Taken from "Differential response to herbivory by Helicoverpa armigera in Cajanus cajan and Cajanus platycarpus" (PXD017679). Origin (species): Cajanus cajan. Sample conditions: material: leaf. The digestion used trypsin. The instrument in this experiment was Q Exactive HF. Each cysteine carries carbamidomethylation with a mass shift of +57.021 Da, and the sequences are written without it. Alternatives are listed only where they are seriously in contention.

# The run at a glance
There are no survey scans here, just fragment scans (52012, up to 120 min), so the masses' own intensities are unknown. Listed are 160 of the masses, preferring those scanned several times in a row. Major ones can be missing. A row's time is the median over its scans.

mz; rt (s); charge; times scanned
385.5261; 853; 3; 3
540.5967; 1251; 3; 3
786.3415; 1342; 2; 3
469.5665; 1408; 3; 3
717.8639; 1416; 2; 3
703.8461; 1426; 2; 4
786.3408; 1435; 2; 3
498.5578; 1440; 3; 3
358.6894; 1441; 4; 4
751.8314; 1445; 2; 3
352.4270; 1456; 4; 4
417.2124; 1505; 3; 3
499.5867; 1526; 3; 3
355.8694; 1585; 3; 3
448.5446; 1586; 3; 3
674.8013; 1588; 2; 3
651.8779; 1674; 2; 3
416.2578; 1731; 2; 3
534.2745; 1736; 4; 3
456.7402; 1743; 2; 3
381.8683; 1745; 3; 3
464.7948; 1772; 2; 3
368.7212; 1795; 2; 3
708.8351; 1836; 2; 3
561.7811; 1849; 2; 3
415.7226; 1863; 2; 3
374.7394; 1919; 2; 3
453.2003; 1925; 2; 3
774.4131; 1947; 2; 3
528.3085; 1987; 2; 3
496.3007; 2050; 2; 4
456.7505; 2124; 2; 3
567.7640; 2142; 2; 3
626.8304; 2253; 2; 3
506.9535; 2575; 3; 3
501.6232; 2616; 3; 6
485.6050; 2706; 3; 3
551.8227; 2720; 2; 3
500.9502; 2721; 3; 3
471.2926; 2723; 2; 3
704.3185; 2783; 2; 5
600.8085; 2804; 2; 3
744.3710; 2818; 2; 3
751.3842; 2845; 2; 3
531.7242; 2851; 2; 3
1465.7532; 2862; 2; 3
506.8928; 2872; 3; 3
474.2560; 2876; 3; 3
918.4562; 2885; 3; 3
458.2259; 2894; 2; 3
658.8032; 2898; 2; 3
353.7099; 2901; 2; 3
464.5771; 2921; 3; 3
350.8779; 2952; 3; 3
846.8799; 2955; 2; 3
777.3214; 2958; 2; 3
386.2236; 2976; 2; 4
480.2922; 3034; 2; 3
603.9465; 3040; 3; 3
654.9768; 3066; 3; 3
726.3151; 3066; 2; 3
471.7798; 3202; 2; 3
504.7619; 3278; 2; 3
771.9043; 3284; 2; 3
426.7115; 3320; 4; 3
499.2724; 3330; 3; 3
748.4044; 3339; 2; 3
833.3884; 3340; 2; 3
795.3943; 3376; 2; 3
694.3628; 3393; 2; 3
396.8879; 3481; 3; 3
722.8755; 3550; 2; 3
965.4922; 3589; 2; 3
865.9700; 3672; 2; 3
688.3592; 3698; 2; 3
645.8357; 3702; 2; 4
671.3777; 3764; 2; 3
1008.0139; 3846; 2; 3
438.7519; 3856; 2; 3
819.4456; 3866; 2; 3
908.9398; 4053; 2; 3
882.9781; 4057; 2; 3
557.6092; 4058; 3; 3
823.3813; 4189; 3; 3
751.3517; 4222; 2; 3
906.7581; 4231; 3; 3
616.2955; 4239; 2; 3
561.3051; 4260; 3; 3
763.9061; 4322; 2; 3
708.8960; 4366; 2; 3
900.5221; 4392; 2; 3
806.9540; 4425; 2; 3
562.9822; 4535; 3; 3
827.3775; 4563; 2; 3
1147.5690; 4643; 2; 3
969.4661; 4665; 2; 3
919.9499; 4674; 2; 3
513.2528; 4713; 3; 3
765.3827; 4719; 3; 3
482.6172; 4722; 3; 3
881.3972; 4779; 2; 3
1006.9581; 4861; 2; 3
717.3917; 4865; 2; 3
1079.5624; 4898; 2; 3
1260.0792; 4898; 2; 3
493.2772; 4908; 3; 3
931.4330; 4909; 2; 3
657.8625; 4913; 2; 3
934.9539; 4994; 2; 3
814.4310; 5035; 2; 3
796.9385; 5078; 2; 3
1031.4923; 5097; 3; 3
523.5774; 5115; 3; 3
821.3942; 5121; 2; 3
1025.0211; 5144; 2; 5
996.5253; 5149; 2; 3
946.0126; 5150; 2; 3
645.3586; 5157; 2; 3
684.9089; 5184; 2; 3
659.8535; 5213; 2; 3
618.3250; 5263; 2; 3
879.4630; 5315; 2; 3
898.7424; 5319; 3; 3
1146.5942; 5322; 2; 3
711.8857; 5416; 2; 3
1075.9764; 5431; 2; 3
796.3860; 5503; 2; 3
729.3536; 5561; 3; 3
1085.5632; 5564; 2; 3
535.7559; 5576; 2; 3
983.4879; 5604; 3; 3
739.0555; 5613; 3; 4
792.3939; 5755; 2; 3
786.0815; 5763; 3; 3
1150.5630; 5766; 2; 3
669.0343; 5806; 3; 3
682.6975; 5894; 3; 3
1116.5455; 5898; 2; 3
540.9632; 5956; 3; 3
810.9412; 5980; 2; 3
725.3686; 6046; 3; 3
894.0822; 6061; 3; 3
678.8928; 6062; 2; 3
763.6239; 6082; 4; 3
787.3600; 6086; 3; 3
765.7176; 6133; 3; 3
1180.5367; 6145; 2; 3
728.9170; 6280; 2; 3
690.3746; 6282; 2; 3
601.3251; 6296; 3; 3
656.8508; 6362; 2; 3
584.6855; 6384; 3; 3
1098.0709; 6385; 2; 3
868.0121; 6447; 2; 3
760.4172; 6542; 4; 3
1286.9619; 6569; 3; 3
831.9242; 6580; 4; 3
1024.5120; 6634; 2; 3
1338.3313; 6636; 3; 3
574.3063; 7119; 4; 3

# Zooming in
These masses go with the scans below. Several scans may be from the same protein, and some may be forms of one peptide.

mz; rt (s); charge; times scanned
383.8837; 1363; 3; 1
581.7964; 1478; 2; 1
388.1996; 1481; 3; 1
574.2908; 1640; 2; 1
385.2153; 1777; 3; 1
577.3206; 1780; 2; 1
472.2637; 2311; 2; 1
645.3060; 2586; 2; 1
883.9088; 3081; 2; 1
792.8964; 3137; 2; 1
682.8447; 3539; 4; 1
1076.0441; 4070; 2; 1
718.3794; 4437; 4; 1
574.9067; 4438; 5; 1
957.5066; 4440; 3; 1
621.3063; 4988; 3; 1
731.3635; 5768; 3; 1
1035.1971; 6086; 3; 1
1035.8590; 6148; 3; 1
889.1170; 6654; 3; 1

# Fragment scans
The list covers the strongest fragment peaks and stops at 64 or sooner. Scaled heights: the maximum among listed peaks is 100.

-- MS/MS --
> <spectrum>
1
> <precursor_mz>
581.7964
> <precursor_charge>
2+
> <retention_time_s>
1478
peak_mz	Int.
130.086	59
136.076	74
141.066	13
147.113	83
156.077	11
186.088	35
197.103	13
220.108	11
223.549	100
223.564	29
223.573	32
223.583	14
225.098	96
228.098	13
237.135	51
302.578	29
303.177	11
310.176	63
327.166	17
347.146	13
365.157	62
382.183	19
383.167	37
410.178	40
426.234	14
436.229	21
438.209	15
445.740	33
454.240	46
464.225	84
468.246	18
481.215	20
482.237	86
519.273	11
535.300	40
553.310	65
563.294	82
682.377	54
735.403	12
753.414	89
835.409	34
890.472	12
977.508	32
What each peak is: y7 at 753.41 | y1 at 147.11 | Y immonium at 136.08 | y2 at 310.18 | y1-NH3 at 130.09 | y6 at 682.38 | b4 at 410.18 | b2 at 186.09 | b9-H2O at 835.41 | y8(2+) at 445.74 | y9 at 977.51 | b5 at 481.22 | a4 at 382.18 | y4 at 468.25 | y7-H2O at 735.40 | y8 at 890.47
Candidate: ANSHATLGTYK - 99%
Protein: Fructose-bisphosphate aldolase (KK1_010158, A0A151TV39)

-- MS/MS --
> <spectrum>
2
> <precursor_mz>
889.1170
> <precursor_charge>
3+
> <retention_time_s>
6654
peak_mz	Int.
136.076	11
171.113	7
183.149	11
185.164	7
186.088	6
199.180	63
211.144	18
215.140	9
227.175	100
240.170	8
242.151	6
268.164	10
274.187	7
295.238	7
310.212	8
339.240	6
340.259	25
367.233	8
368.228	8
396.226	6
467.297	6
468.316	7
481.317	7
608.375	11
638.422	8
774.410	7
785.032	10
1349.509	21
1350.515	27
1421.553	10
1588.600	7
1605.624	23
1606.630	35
What each peak is: no assignments
Candidate: not identified

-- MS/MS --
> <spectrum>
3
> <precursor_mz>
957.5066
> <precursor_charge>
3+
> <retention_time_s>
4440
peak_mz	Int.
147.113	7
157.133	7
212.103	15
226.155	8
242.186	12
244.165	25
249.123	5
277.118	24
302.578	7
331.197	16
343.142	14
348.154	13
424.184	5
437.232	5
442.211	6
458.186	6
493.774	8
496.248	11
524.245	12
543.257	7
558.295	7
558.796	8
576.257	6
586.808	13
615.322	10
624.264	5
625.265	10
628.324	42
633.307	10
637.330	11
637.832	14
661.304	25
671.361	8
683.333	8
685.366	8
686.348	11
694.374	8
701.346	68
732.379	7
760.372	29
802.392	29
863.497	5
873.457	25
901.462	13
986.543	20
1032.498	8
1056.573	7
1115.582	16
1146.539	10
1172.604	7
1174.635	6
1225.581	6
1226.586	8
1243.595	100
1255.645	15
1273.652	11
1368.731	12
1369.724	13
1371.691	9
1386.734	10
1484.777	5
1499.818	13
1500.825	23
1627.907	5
What each peak is: y12 at 1243.60 | y7 at 701.35 | b12-H2O(2+) at 628.32 | y8 at 802.39 | b7 at 760.37 | y2 at 244.17 | b8 at 873.46 | b6 at 661.30 | b14 iso1 at 1500.83 | b9 at 986.54 | y3 at 331.20 | b10 at 1115.58 | b12-H2O at 1255.65 | PN internal at 212.10 | b12(2+) iso1 at 637.83 | PNM internal at 343.14 | b14 at 1499.82 | y9 at 901.46 | b11(2+) at 586.81 | b13-H2O iso1 at 1369.72 | LK internal at 242.19 | b5 at 524.25 | b13-H2O at 1368.73 | a5 at 496.25 | b12(2+) at 637.33 | y13(2+) at 686.35 | b12 at 1273.65 | y11 at 1146.54 | b13 at 1386.73 | a6 at 633.31 | y13 at 1371.69 | y10 at 1032.50 | b9(2+) at 493.77 | b10(2+) iso1 at 558.80 | y2-H2O at 226.16 | y12-H2O iso1 at 1226.59 | y7-H2O at 683.33 | a2 at 157.13 | y1 at 147.11 | a7 at 732.38 | b11 at 1172.60 | b10(2+) at 558.30 | PNMVT internal at 543.26 | PNMV internal at 442.21 | PGSES internal at 458.19 | y12-H2O at 1225.58 | y14 at 1484.78 | b15 at 1627.91 | b8(2+) at 437.23
Candidate: ALSDHHVLLEGTLLKPNMVTPGSESPK - 99%
Protein: Fructose-bisphosphate aldolase (KK1_010158, A0A151TV39)

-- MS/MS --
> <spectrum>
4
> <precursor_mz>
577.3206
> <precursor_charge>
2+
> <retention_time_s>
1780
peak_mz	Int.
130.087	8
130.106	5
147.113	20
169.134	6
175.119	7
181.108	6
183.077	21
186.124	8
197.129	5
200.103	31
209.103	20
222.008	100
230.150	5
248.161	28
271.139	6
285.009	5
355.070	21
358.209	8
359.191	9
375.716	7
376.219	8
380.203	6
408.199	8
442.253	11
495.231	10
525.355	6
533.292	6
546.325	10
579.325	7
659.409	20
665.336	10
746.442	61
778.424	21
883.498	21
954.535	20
What each peak is: y7 at 746.44 | b2 at 200.10 | y2 at 248.16 | b2-NH3 at 183.08 | b8 at 778.42 | y8 at 883.50 | AH internal at 209.10 | y6 at 659.41 | y1 at 147.11 | y9 at 954.54 | y8(2+) at 442.25 | y5 at 546.33 | b7 at 665.34 | b5 at 495.23 | y3-NH3 at 359.19 | y1-NH3 at 130.09 | b4 at 408.20 | y3-H2O at 358.21 | y3 at 376.22 | y10-NH3(2+) at 533.29 | b3 at 271.14 | AH-CO internal at 181.11 | a4 at 380.20 | y2-H2O at 230.15
Candidate: AQAHSLGLQTK - 99%
Protein: N-acyl-aliphatic-L-amino acid amidohydrolase (KK1_035482, A0A151RKU0)

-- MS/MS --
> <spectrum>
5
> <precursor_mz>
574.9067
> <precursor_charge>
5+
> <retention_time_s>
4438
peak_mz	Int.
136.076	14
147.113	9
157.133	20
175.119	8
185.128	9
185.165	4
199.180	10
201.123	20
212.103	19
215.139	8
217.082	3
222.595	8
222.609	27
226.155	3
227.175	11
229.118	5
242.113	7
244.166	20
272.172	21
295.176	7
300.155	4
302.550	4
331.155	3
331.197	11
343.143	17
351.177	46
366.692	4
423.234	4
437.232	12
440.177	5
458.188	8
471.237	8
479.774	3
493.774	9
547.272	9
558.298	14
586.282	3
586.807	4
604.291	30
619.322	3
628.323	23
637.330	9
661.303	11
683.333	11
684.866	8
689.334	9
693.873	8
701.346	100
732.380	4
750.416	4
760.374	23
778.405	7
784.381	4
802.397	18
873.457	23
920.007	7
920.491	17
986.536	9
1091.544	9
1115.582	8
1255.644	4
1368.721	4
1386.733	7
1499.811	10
The same neutral mass as scan 3, at another charge and at about the same time. Shared peaks include that scan's b12(2+), b13, b14, y1, y2, y3, y7 and y8.
What each peak is: y7 at 701.35 | y7(2+) at 351.18 | y6 at 604.29 | b8 at 873.46 | b12-H2O(2+) at 628.32 | b7 at 760.37 | y2 at 244.17 | LS internal at 201.12 | a2 at 157.13 | PN internal at 212.10 | y8 at 802.40 | PNM internal at 343.14 | b10(2+) at 558.30 | b8(2+) at 437.23 | b6 at 661.30 | LL internal at 227.18 | y7-H2O at 683.33 | y3 at 331.20 | b14 at 1499.81 | LL-CO internal at 199.18 | b9(2+) at 493.77 | b12(2+) at 637.33 | b2 at 185.13 | y1 at 147.11 | y5 at 547.27 | b9 at 986.54 | KPNM internal at 471.24 | b13-H2O(2+) at 684.87 | b13(2+) at 693.87 | PGSES internal at 458.19 | b10 at 1115.58 | TL internal at 215.14 | b13 at 1386.73 | b17(2+) at 920.01 | PGS internal at 242.11 | b14(2+) at 750.42 | LEG internal at 300.16 | a7 at 732.38 | b11(2+) at 586.81 | y8-H2O at 784.38 | b12-H2O at 1255.64 | b13-H2O at 1368.72 | y2-H2O at 226.16 | b6(2+) at 331.16 | SE internal at 217.08 | y6-H2O at 586.28
Candidate: ALSDHHVLLEGTLLKPNMVTPGSESPK - 99%
Protein: Fructose-bisphosphate aldolase (KK1_010158, A0A151TV39)

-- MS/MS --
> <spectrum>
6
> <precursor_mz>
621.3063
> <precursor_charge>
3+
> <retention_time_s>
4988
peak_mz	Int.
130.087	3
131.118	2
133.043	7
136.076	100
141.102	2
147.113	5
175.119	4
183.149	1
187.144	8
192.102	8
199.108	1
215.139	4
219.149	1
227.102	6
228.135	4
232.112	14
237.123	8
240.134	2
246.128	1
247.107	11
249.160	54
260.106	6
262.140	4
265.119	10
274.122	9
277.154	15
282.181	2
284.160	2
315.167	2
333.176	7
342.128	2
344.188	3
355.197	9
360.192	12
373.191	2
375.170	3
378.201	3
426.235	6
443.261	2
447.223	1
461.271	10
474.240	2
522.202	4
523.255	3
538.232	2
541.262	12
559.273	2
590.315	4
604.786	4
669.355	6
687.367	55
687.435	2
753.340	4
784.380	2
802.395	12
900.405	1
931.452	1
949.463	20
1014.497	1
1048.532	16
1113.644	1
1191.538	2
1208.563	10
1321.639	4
What each peak is: Y immonium at 136.08 | y6 at 687.37 | a2 at 249.16 | y8 at 949.46 | y9 at 1048.53 | b2 at 277.15 | CV-CO internal at 232.11 | LYT-H2O internal at 360.19 | y7 at 802.40 | b4 at 541.26 | YT-H2O internal at 247.11 | YT internal at 265.12 | y10 at 1208.56 | y4 at 461.27 | LC internal at 274.12 | PEK internal at 355.20 | YT-CO internal at 237.12 | TL-CO internal at 187.14 | y3 at 333.18 | C(cam) immonium at 133.04 | PEKA internal at 426.24 | CV internal at 260.11 | y6-H2O at 669.36 | PE internal at 227.10 | y1 at 147.11 | y2 at 262.14 | y10(2+) at 604.79 | CVFD internal at 522.20 | TL internal at 215.14 | y11 at 1321.64 | y5 at 590.32 | y1-NH3 at 130.09 | TLC internal at 375.17 | b4-H2O at 523.26 | LYT internal at 378.20 | y6(2+) at 344.19 | y10-NH3 at 1191.54 | DPE internal at 342.13 | y4-H2O at 443.26 | y3-H2O at 315.17 | y7-H2O at 784.38 | YTLC internal at 538.23 | TLCV internal at 474.24 | LCV internal at 373.19 | PE-CO internal at 199.11 | y8-H2O at 931.45 | LC-CO internal at 246.13
Candidate: YLYTLCVFDPEKADK - 95%
Protein: 60S ribosomal protein L38 (KK1_025200, A0A151SDT9)

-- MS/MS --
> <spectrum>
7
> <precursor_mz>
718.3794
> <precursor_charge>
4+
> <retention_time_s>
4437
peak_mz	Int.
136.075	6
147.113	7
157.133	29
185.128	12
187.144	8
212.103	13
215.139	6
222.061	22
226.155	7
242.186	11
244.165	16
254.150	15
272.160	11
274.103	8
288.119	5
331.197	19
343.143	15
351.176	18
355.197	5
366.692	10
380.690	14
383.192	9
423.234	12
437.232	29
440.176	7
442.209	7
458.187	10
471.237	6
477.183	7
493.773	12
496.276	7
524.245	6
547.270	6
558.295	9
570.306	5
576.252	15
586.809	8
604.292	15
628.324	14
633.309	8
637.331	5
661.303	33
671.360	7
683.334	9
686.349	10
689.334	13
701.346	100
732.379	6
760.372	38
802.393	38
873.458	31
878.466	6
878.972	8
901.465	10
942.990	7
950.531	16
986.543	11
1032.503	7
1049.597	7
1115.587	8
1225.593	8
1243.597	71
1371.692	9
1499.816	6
The same neutral mass as scan 5, at another charge and at about the same time. Recurring here: scan 5's y1, y2, y3, y5, y6, y7, y7(2+) and y8.
What each peak is: y7 at 701.35 | y12 at 1243.60 | b7 at 760.37 | y8 at 802.39 | b6 at 661.30 | b8 at 873.46 | a2 at 157.13 | b8(2+) at 437.23 | y3 at 331.20 | y7(2+) at 351.18 | y2 at 244.17 | y6 at 604.29 | PNM internal at 343.14 | b3-H2O at 254.15 | b7(2+) at 380.69 | b12-H2O(2+) at 628.32 | PN internal at 212.10 | b2 at 185.13 | b9(2+) at 493.77 | b3 at 272.16 | LK internal at 242.19 | b9 at 986.54 | y9 at 901.47 | PGSES internal at 458.19 | y13(2+) at 686.35 | b10(2+) at 558.30 | y7-H2O at 683.33 | y13 at 1371.69 | GSE internal at 274.10 | a6 at 633.31 | TL-CO internal at 187.14 | b10 at 1115.59 | y12-H2O at 1225.59 | y17(2+) iso1 at 878.97 | b11(2+) at 586.81 | PNMV internal at 442.21 | SDHH internal at 477.18 | y18(2+) at 942.99 | y2-H2O at 226.16 | y10 at 1032.50 | y1 at 147.11 | y5 at 547.27 | y17(2+) at 878.47 | b5 at 524.25 | a7 at 732.38 | b14 at 1499.82 | TL internal at 215.14 | KPNM internal at 471.24 | EGT internal at 288.12 | b12(2+) at 637.33 | VTPG internal at 355.20
Candidate: ALSDHHVLLEGTLLKPNMVTPGSESPK - 99%
Protein: Fructose-bisphosphate aldolase (KK1_010158, A0A151TV39)

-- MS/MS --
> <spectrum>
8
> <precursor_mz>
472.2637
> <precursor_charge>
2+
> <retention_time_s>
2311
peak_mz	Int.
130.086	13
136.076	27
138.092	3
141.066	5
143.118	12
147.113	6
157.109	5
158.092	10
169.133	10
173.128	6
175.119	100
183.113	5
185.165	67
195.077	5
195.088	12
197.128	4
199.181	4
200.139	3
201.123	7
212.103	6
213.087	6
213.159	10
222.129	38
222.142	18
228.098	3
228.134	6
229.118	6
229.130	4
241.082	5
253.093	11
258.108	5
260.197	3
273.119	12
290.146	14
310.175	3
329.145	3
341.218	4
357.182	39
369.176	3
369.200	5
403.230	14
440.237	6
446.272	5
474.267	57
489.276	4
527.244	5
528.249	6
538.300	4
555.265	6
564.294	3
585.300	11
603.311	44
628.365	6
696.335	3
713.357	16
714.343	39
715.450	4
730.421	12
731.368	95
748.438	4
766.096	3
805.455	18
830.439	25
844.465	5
What each peak is: y1 at 175.12 | y6 at 731.37 | a2 at 185.17 | y4 at 474.27 | y5 at 603.31 | y6-NH3 at 714.34 | y6-H2O(2+) at 357.18 | y7 at 830.44 | y6-H2O at 713.36 | y3 at 403.23 | y2 at 290.15 | y2-NH3 at 273.12 | y5-H2O at 585.30 | y1-NH3 at 158.09 | b2 at 213.16 | LD-CO internal at 201.12 | LD internal at 229.12 | VQ internal at 228.13 | QE internal at 258.11 | y1-H2O at 157.11 | b3 at 341.22 | VQ-CO internal at 200.14 | QEA internal at 329.15
Candidate: LVQEALDR - 70%; or IVQEALDR - 30%
Leucine and isoleucine cannot be told apart here.
Protein: ABC transporter B family member 1 (KK1_040181, A0A151R7P6)

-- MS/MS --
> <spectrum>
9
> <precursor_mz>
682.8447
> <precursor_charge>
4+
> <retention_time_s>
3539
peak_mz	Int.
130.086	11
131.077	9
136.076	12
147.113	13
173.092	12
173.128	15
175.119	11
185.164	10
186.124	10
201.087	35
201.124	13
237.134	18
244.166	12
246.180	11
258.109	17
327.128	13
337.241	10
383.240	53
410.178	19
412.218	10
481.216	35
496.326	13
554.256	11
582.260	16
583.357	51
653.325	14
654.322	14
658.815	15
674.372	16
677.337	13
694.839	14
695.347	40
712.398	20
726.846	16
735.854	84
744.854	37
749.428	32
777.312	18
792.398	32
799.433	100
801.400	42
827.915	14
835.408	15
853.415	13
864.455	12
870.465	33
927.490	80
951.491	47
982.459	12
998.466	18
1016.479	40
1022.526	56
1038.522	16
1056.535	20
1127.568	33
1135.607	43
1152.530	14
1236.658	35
Compared with scan 1, the neutral mass is about 1565.77 Da heavier. Recurring here: scan 1's b4, b5 and y1.
What each peak is: y7 at 799.43 | b15-H2O(2+) at 735.85 | y9 at 927.49 | y3 at 383.24 | y5 at 583.36 | b16(2+) at 801.40 | b7 at 695.35 | b10 at 1016.48 | b15(2+) at 744.85 | AE internal at 201.09 | b5 at 481.22 | y11 at 1127.57 | y8 at 870.47 | b16-H2O(2+) at 792.40 | y10 at 1056.54 | y6 at 712.40 | b4 at 410.18 | HV internal at 237.13 | b10-H2O at 998.47 | AEG internal at 258.11 | b6 at 582.26 | y10-H2O at 1038.52 | SL-CO internal at 173.13 | b13(2+) at 658.82 | b9-H2O at 835.41 | b17-H2O(2+) at 827.92 | y1 at 147.11 | SL internal at 201.12 | b7-H2O at 677.34 | y4 at 496.33 | b9 at 853.42 | Y immonium at 136.08 | AT internal at 173.09 | y1-NH3 at 130.09 | y2 at 246.18 | KG internal at 186.12
Candidate: ANSHATLGTYKGDATLAEGASESLHVK - 99%
Protein: Fructose-bisphosphate aldolase (KK1_010158, A0A151TV39)

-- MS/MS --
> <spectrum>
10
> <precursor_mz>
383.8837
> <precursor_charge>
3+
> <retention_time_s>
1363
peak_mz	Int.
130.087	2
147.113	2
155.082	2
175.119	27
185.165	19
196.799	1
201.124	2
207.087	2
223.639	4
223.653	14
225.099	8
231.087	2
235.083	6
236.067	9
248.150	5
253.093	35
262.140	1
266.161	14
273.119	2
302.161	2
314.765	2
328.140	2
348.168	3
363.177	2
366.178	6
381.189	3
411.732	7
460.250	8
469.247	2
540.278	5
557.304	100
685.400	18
What each peak is: y5 at 557.30 | DH internal at 253.09 | y1 at 175.12 | a2 at 185.17 | y6 at 685.40 | HK internal at 266.16 | y4 at 460.25 | DH-CO internal at 225.10 | y7(2+) at 411.73 | IDH internal at 366.18 | y5-NH3 at 540.28 | DHK internal at 381.19 | y2-NH3 at 273.12 | PG internal at 155.08 | y8(2+) at 469.25
Candidate: VIDHKPGIDR - 99%
Protein: ABC transporter B family member 1 (KK1_040181, A0A151R7P6)

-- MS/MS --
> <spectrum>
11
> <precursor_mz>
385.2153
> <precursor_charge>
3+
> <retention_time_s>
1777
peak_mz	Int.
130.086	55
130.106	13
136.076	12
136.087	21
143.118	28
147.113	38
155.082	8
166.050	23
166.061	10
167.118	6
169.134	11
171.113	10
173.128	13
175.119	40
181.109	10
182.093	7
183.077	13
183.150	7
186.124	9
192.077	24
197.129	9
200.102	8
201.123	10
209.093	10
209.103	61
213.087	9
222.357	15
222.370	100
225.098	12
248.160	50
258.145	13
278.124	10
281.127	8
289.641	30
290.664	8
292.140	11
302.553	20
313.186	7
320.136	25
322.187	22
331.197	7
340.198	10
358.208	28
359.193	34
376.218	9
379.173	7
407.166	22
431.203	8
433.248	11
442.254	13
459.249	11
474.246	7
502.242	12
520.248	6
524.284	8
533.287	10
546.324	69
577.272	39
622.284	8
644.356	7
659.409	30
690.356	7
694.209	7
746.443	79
Same neutral mass as scan 4, at another charge and at about the same time. Recurring here: that scan's b2, y1, y2, y3, y5, y6, y7 and y8(2+).
What each peak is: y7 at 746.44 | y5 at 546.32 | y1-NH3 at 130.09 | y2 at 248.16 | y1 at 147.11 | y3-NH3 at 359.19 | y6 at 659.41 | y3-H2O at 358.21 | b2-NH3 at 183.08 | y8(2+) at 442.25 | SLG internal at 258.15 | y8-H2O(2+) at 433.25 | y10-NH3(2+) at 533.29 | y3 at 376.22 | b2 at 200.10 | b2-H2O at 182.09
Candidate: AQAHSLGLQTK - 99%
Protein: N-acyl-aliphatic-L-amino acid amidohydrolase (KK1_035482, A0A151RKU0)

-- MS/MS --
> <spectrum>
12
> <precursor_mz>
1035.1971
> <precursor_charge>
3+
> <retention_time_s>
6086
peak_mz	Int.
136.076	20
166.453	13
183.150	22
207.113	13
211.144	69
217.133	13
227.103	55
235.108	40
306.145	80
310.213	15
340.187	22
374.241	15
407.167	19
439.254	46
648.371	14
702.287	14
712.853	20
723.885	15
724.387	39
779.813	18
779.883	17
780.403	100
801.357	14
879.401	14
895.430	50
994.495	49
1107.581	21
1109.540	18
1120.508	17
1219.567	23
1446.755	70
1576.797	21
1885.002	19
What each peak is: y7 at 780.40 | b3 at 306.15 | y13 at 1446.76 | PI internal at 211.14 | EP internal at 227.10 | y8 at 895.43 | y9 at 994.50 | PIVE internal at 439.25 | b2 at 235.11 | b11 at 1219.57 | PI-CO internal at 183.15 | PEI internal at 340.19 | y10 at 1107.58 | Y immonium at 136.08 | DGPH internal at 407.17 | y17 at 1885.00 | y14-NH3(2+) at 779.88 | b10 at 1120.51 | LVP internal at 310.21 | y13(2+) at 723.89 | y3 at 374.24 | a2 at 207.11
Candidate: YAAICQENGLVPIVEPEILVDGPHDINK - 90%
Protein: Fructose-bisphosphate aldolase (KK1_010158, A0A151TV39)

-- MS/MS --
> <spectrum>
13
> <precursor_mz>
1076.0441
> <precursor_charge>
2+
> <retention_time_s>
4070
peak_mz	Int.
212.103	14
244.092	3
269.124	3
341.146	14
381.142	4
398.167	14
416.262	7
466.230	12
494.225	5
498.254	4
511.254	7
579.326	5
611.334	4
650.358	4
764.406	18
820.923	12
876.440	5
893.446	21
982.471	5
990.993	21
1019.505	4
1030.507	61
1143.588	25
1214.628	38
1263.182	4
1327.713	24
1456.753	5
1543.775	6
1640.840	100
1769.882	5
What each peak is: y15 at 1640.84 | y9 at 1030.51 | y11 at 1214.63 | y10 at 1143.59 | y12 at 1327.71 | y18(2+) at 990.99 | y8 at 893.45 | y7 at 764.41 | PNE internal at 341.15 | GPNE internal at 398.17 | PN internal at 212.10 | y15(2+) at 820.92 | b5 at 511.25 | y4 at 416.26 | y14 at 1543.78 | y13 at 1456.75 | y18-NH3(2+) at 982.47 | b5-NH3 at 494.23 | y16-H2O(2+) at 876.44 | y16 at 1769.88 | y5 at 579.33 | y19(2+) at 1019.51 | y6 at 650.36 | PSELA internal at 498.25 | NE internal at 244.09 | GPN internal at 269.12
Candidate: IGPNEPSELAIHENAYGLAR - 99%
Protein: Fructose-bisphosphate aldolase (KK1_010158, A0A151TV39)

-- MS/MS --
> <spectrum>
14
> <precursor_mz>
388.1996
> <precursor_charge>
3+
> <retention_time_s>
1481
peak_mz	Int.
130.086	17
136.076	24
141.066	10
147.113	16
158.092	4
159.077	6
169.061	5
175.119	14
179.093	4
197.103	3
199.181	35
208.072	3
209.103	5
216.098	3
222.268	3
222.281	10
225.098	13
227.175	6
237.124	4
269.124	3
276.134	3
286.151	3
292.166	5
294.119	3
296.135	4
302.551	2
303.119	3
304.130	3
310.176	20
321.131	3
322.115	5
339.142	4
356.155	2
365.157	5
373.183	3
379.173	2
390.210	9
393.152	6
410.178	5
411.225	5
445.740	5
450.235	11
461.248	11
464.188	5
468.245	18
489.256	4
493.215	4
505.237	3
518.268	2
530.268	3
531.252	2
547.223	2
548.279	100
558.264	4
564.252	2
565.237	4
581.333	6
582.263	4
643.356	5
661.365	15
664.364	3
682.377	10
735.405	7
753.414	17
Same neutral mass as scan 1, in a different charge state and at about the same time. Shared peaks include scan 1's b4, y1, y2, y4, y6, y7 and y8(2+).
What each peak is: Y immonium at 136.08 | y2 at 310.18 | y4 at 468.25 | y1-NH3 at 130.09 | y7 at 753.41 | y1 at 147.11 | y4-H2O at 450.24 | y6 at 682.38 | y7-H2O at 735.41 | b4-NH3 at 393.15 | y5 at 581.33 | b2-NH3 at 169.06 | b5-NH3 at 464.19 | y3 at 411.23 | y8(2+) at 445.74 | b4 at 410.18 | y2-H2O at 292.17 | a2 at 158.09 | b6-NH3 at 565.24 | y9(2+) at 489.26 | SHA internal at 296.14 | NSH internal at 339.14 | b6 at 582.26 | NSH-H2O internal at 321.13 | y6-H2O at 664.36 | b6-H2O at 564.25
Candidate: ANSHATLGTYK - 99%
Protein: Fructose-bisphosphate aldolase (KK1_010158, A0A151TV39)

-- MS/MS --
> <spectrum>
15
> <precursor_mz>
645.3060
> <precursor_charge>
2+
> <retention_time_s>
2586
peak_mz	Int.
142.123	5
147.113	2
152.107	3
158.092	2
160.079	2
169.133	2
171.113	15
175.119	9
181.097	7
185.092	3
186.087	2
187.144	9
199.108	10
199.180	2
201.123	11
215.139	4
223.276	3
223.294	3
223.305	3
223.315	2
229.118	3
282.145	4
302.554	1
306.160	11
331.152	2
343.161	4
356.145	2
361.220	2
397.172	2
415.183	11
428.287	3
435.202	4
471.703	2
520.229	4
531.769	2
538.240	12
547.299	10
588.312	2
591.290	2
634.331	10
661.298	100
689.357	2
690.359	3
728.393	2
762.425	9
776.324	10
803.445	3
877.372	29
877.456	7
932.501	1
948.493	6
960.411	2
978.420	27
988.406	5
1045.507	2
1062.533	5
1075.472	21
What each peak is: y5 at 661.30 | y7 at 877.37 | y8 at 978.42 | y9 at 1075.47 | TP-CO internal at 171.11 | y9(2+) at 538.24 | PTTD internal at 415.18 | y2 at 306.16 | y6 at 776.32 | TP internal at 199.11 | a2 at 187.14 | y1 at 175.12 | TP-H2O internal at 181.10 | y3 at 435.20 | b2 at 215.14 | y5(2+) at 331.15 | y1-NH3 at 158.09 | y8-H2O at 960.41 | PEE internal at 356.15
Candidate: LTPTTDPEEMR - 99%
Protein: N-acyl-aliphatic-L-amino acid amidohydrolase (KK1_035482, A0A151RKU0)

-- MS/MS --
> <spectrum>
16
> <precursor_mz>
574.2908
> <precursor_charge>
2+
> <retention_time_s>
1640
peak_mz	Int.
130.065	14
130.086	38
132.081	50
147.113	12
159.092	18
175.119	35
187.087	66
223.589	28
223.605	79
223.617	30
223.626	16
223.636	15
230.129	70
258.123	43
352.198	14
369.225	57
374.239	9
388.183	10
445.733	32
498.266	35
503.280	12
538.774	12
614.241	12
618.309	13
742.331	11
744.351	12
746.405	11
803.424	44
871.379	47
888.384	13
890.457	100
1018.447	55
What each peak is: y8 at 890.46 | a2 at 230.13 | y7 at 803.42 | b2 at 258.12 | y1-NH3 at 130.09 | y8(2+) at 445.73 | W immonium at 159.09 | y5 at 618.31 | b8 at 888.38 | y1 at 147.11 | y4 at 503.28 | y9(2+) at 538.77 | y6 at 746.41 | SGKD internal at 388.18 | y3 at 374.24
Candidate: AWSGKDENIK - 99%
Protein: Fructose-bisphosphate aldolase (KK1_010158, A0A151TV39)

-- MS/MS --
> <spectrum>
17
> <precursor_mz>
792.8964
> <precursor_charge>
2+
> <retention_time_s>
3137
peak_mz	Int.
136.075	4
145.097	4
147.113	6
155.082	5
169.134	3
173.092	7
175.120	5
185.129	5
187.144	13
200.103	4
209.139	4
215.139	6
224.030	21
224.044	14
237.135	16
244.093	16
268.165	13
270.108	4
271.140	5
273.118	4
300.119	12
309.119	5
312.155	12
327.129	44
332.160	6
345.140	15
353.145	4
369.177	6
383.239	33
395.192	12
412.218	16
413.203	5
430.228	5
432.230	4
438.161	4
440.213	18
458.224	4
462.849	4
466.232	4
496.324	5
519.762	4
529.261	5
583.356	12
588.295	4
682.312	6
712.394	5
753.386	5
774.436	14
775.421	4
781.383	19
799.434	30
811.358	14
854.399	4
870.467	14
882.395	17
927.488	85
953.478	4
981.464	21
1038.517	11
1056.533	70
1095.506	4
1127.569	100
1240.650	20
Against scan 9, the neutral mass is about 1143.57 Da lighter. Shared peaks include that scan's y4, y5, y6, y7, y8, y9, y10 and y11.
What each peak is: y11 at 1127.57 | y9 at 927.49 | y10 at 1056.53 | b4-H2O at 327.13 | y3 at 383.24 | y7 at 799.43 | y12 at 1240.65 | b5-H2O at 440.21 | b3 at 244.09 | HV internal at 237.14 | b4 at 345.14 | y8 at 870.47 | TL-CO internal at 187.14 | y5 at 583.36 | y10-H2O at 1038.52 | AT internal at 173.09 | y1 at 147.11 | TL internal at 215.14 | b6 at 529.26 | LA internal at 185.13 | a5 at 430.23 | AT-H2O internal at 155.08 | y6 at 712.39 | y4 at 496.32 | y10-H2O(2+) at 519.76 | b5 at 458.22 | HV-CO internal at 209.14 | AT-CO internal at 145.10
Candidate: GDATLAEGASESLHVK - 99%
Protein: Fructose-bisphosphate aldolase (KK1_010158, A0A151TV39)

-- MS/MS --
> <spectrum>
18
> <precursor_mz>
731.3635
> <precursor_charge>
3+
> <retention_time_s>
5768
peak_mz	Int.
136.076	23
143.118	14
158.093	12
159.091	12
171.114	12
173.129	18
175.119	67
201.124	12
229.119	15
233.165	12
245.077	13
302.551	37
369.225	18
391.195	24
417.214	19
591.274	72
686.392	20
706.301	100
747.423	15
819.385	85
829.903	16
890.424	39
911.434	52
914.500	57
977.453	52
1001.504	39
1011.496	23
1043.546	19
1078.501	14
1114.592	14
What each peak is: y6 at 706.30 | y7 at 819.39 | y5 at 591.27 | y1 at 175.12 | b8 at 914.50 | y9 at 977.45 | y8 at 890.42 | y3 at 391.20 | b6 at 686.39 | b9 at 1043.55 | LD internal at 229.12 | y10 at 1078.50 | b10 at 1114.59 | DE internal at 245.08 | LD-CO internal at 201.12 | y1-NH3 at 158.09
Candidate: KAELMLLDEATSALDAESER - 99%
Protein: ABC transporter B family member 1 (KK1_040181, A0A151R7P6)

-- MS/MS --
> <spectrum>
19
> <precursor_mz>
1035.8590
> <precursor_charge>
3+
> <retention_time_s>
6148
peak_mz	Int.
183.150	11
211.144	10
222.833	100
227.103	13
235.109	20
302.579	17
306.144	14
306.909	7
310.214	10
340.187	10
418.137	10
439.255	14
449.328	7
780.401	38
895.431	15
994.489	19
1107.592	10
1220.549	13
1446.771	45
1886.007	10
What each peak is: y13 at 1446.77 | y7 at 780.40 | b2 at 235.11 | y9 at 994.49 | y8 at 895.43 | PIVE internal at 439.26 | b3 at 306.14 | EP internal at 227.10 | b11 at 1220.55 | PI-CO internal at 183.15 | PI internal at 211.14 | CQE internal at 418.14 | PEI internal at 340.19 | LVP internal at 310.21 | y10 at 1107.59
Candidate: YAAICQEN(+0.98)GLVPIVEPEILVDGPHDINK isolated at M+1 - 85%
Protein: Fructose-bisphosphate aldolase (KK1_010158, A0A151TV39)

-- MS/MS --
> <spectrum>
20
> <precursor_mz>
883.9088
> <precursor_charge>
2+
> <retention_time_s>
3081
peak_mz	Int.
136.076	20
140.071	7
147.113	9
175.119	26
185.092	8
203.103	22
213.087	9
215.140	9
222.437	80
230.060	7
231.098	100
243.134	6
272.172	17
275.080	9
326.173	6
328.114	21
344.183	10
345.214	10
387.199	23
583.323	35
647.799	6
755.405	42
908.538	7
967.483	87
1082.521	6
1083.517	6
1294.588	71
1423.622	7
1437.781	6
What each peak is: b2 at 231.10 | y9 at 967.48 | y12 at 1294.59 | y7 at 755.41 | y5 at 583.32 | y1 at 175.12 | y3 at 387.20 | a2 at 203.10 | PDD internal at 328.11 | b3 at 344.18 | EI-CO internal at 215.14 | b2-H2O at 213.09 | y13 at 1423.62 | y10 iso1 at 1083.52 | y12(2+) at 647.80 | EI internal at 243.13 | y10 at 1082.52 | b3-H2O at 326.17
Candidate: TEIEPDDPDATPVPDR - 99%
Protein: ABC transporter B family member 1 (KK1_040181, A0A151R7P6)

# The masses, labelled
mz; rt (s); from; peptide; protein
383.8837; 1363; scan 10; VIDHKPGIDR; ABC transporter B family member 1 (A0A151R7P6)
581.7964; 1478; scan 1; ANSHATLGTYK; Fructose-bisphosphate aldolase (A0A151TV39)
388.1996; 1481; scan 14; ANSHATLGTYK; Fructose-bisphosphate aldolase (A0A151TV39)
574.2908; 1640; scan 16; AWSGKDENIK; Fructose-bisphosphate aldolase (A0A151TV39)
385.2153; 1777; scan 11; AQAHSLGLQTK; N-acyl-aliphatic-L-amino acid amidohydrolase (A0A151RKU0)
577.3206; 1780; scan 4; AQAHSLGLQTK; N-acyl-aliphatic-L-amino acid amidohydrolase (A0A151RKU0)
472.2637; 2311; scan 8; LVQEALDR (I or L uncertain); ABC transporter B family member 1 (A0A151R7P6)
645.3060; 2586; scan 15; LTPTTDPEEMR; N-acyl-aliphatic-L-amino acid amidohydrolase (A0A151RKU0)
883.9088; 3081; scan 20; TEIEPDDPDATPVPDR; ABC transporter B family member 1 (A0A151R7P6)
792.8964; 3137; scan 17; GDATLAEGASESLHVK; Fructose-bisphosphate aldolase (A0A151TV39)
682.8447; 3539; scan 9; ANSHATLGTYKGDATLAEGASESLHVK; Fructose-bisphosphate aldolase (A0A151TV39)
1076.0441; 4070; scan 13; IGPNEPSELAIHENAYGLAR; Fructose-bisphosphate aldolase (A0A151TV39)
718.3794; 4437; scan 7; ALSDHHVLLEGTLLKPNMVTPGSESPK; Fructose-bisphosphate aldolase (A0A151TV39)
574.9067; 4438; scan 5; ALSDHHVLLEGTLLKPNMVTPGSESPK; Fructose-bisphosphate aldolase (A0A151TV39)
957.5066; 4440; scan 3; ALSDHHVLLEGTLLKPNMVTPGSESPK; Fructose-bisphosphate aldolase (A0A151TV39)
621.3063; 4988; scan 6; YLYTLCVFDPEKADK; 60S ribosomal protein L38 (A0A151SDT9)
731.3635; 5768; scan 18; KAELMLLDEATSALDAESER; ABC transporter B family member 1 (A0A151R7P6)
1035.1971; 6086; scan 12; YAAICQENGLVPIVEPEILVDGPHDINK; Fructose-bisphosphate aldolase (A0A151TV39)
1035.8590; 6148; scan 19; YAAICQEN(+0.98)GLVPIVEPEILVDGPHDINK isolated at M+1; Fructose-bisphosphate aldolase (A0A151TV39)
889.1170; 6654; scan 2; not assigned; -

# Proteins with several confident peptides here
- Scans 1, 3, 5, 7, 9, 12, 13, 14, 16, 17 and 19: 7 peptides of Fructose-bisphosphate aldolase (KK1_010158, A0A151TV39). These scans cover residues 149-196, 211-237, 307-316 and 328-354 of its 358 residues.
- Scans 4, 11 and 15: 2 peptides of N-acyl-aliphatic-L-amino acid amidohydrolase (KK1_035482, A0A151RKU0). These scans cover residues 64-74 and 306-316 of its 442 residues.
- Scans 8, 10, 18 and 20: 4 peptides of ABC transporter B family member 1 (KK1_040181, A0A151R7P6). These scans cover residues 398-407, 598-605, 1057-1072 and 1233-1252 of its 1343 residues.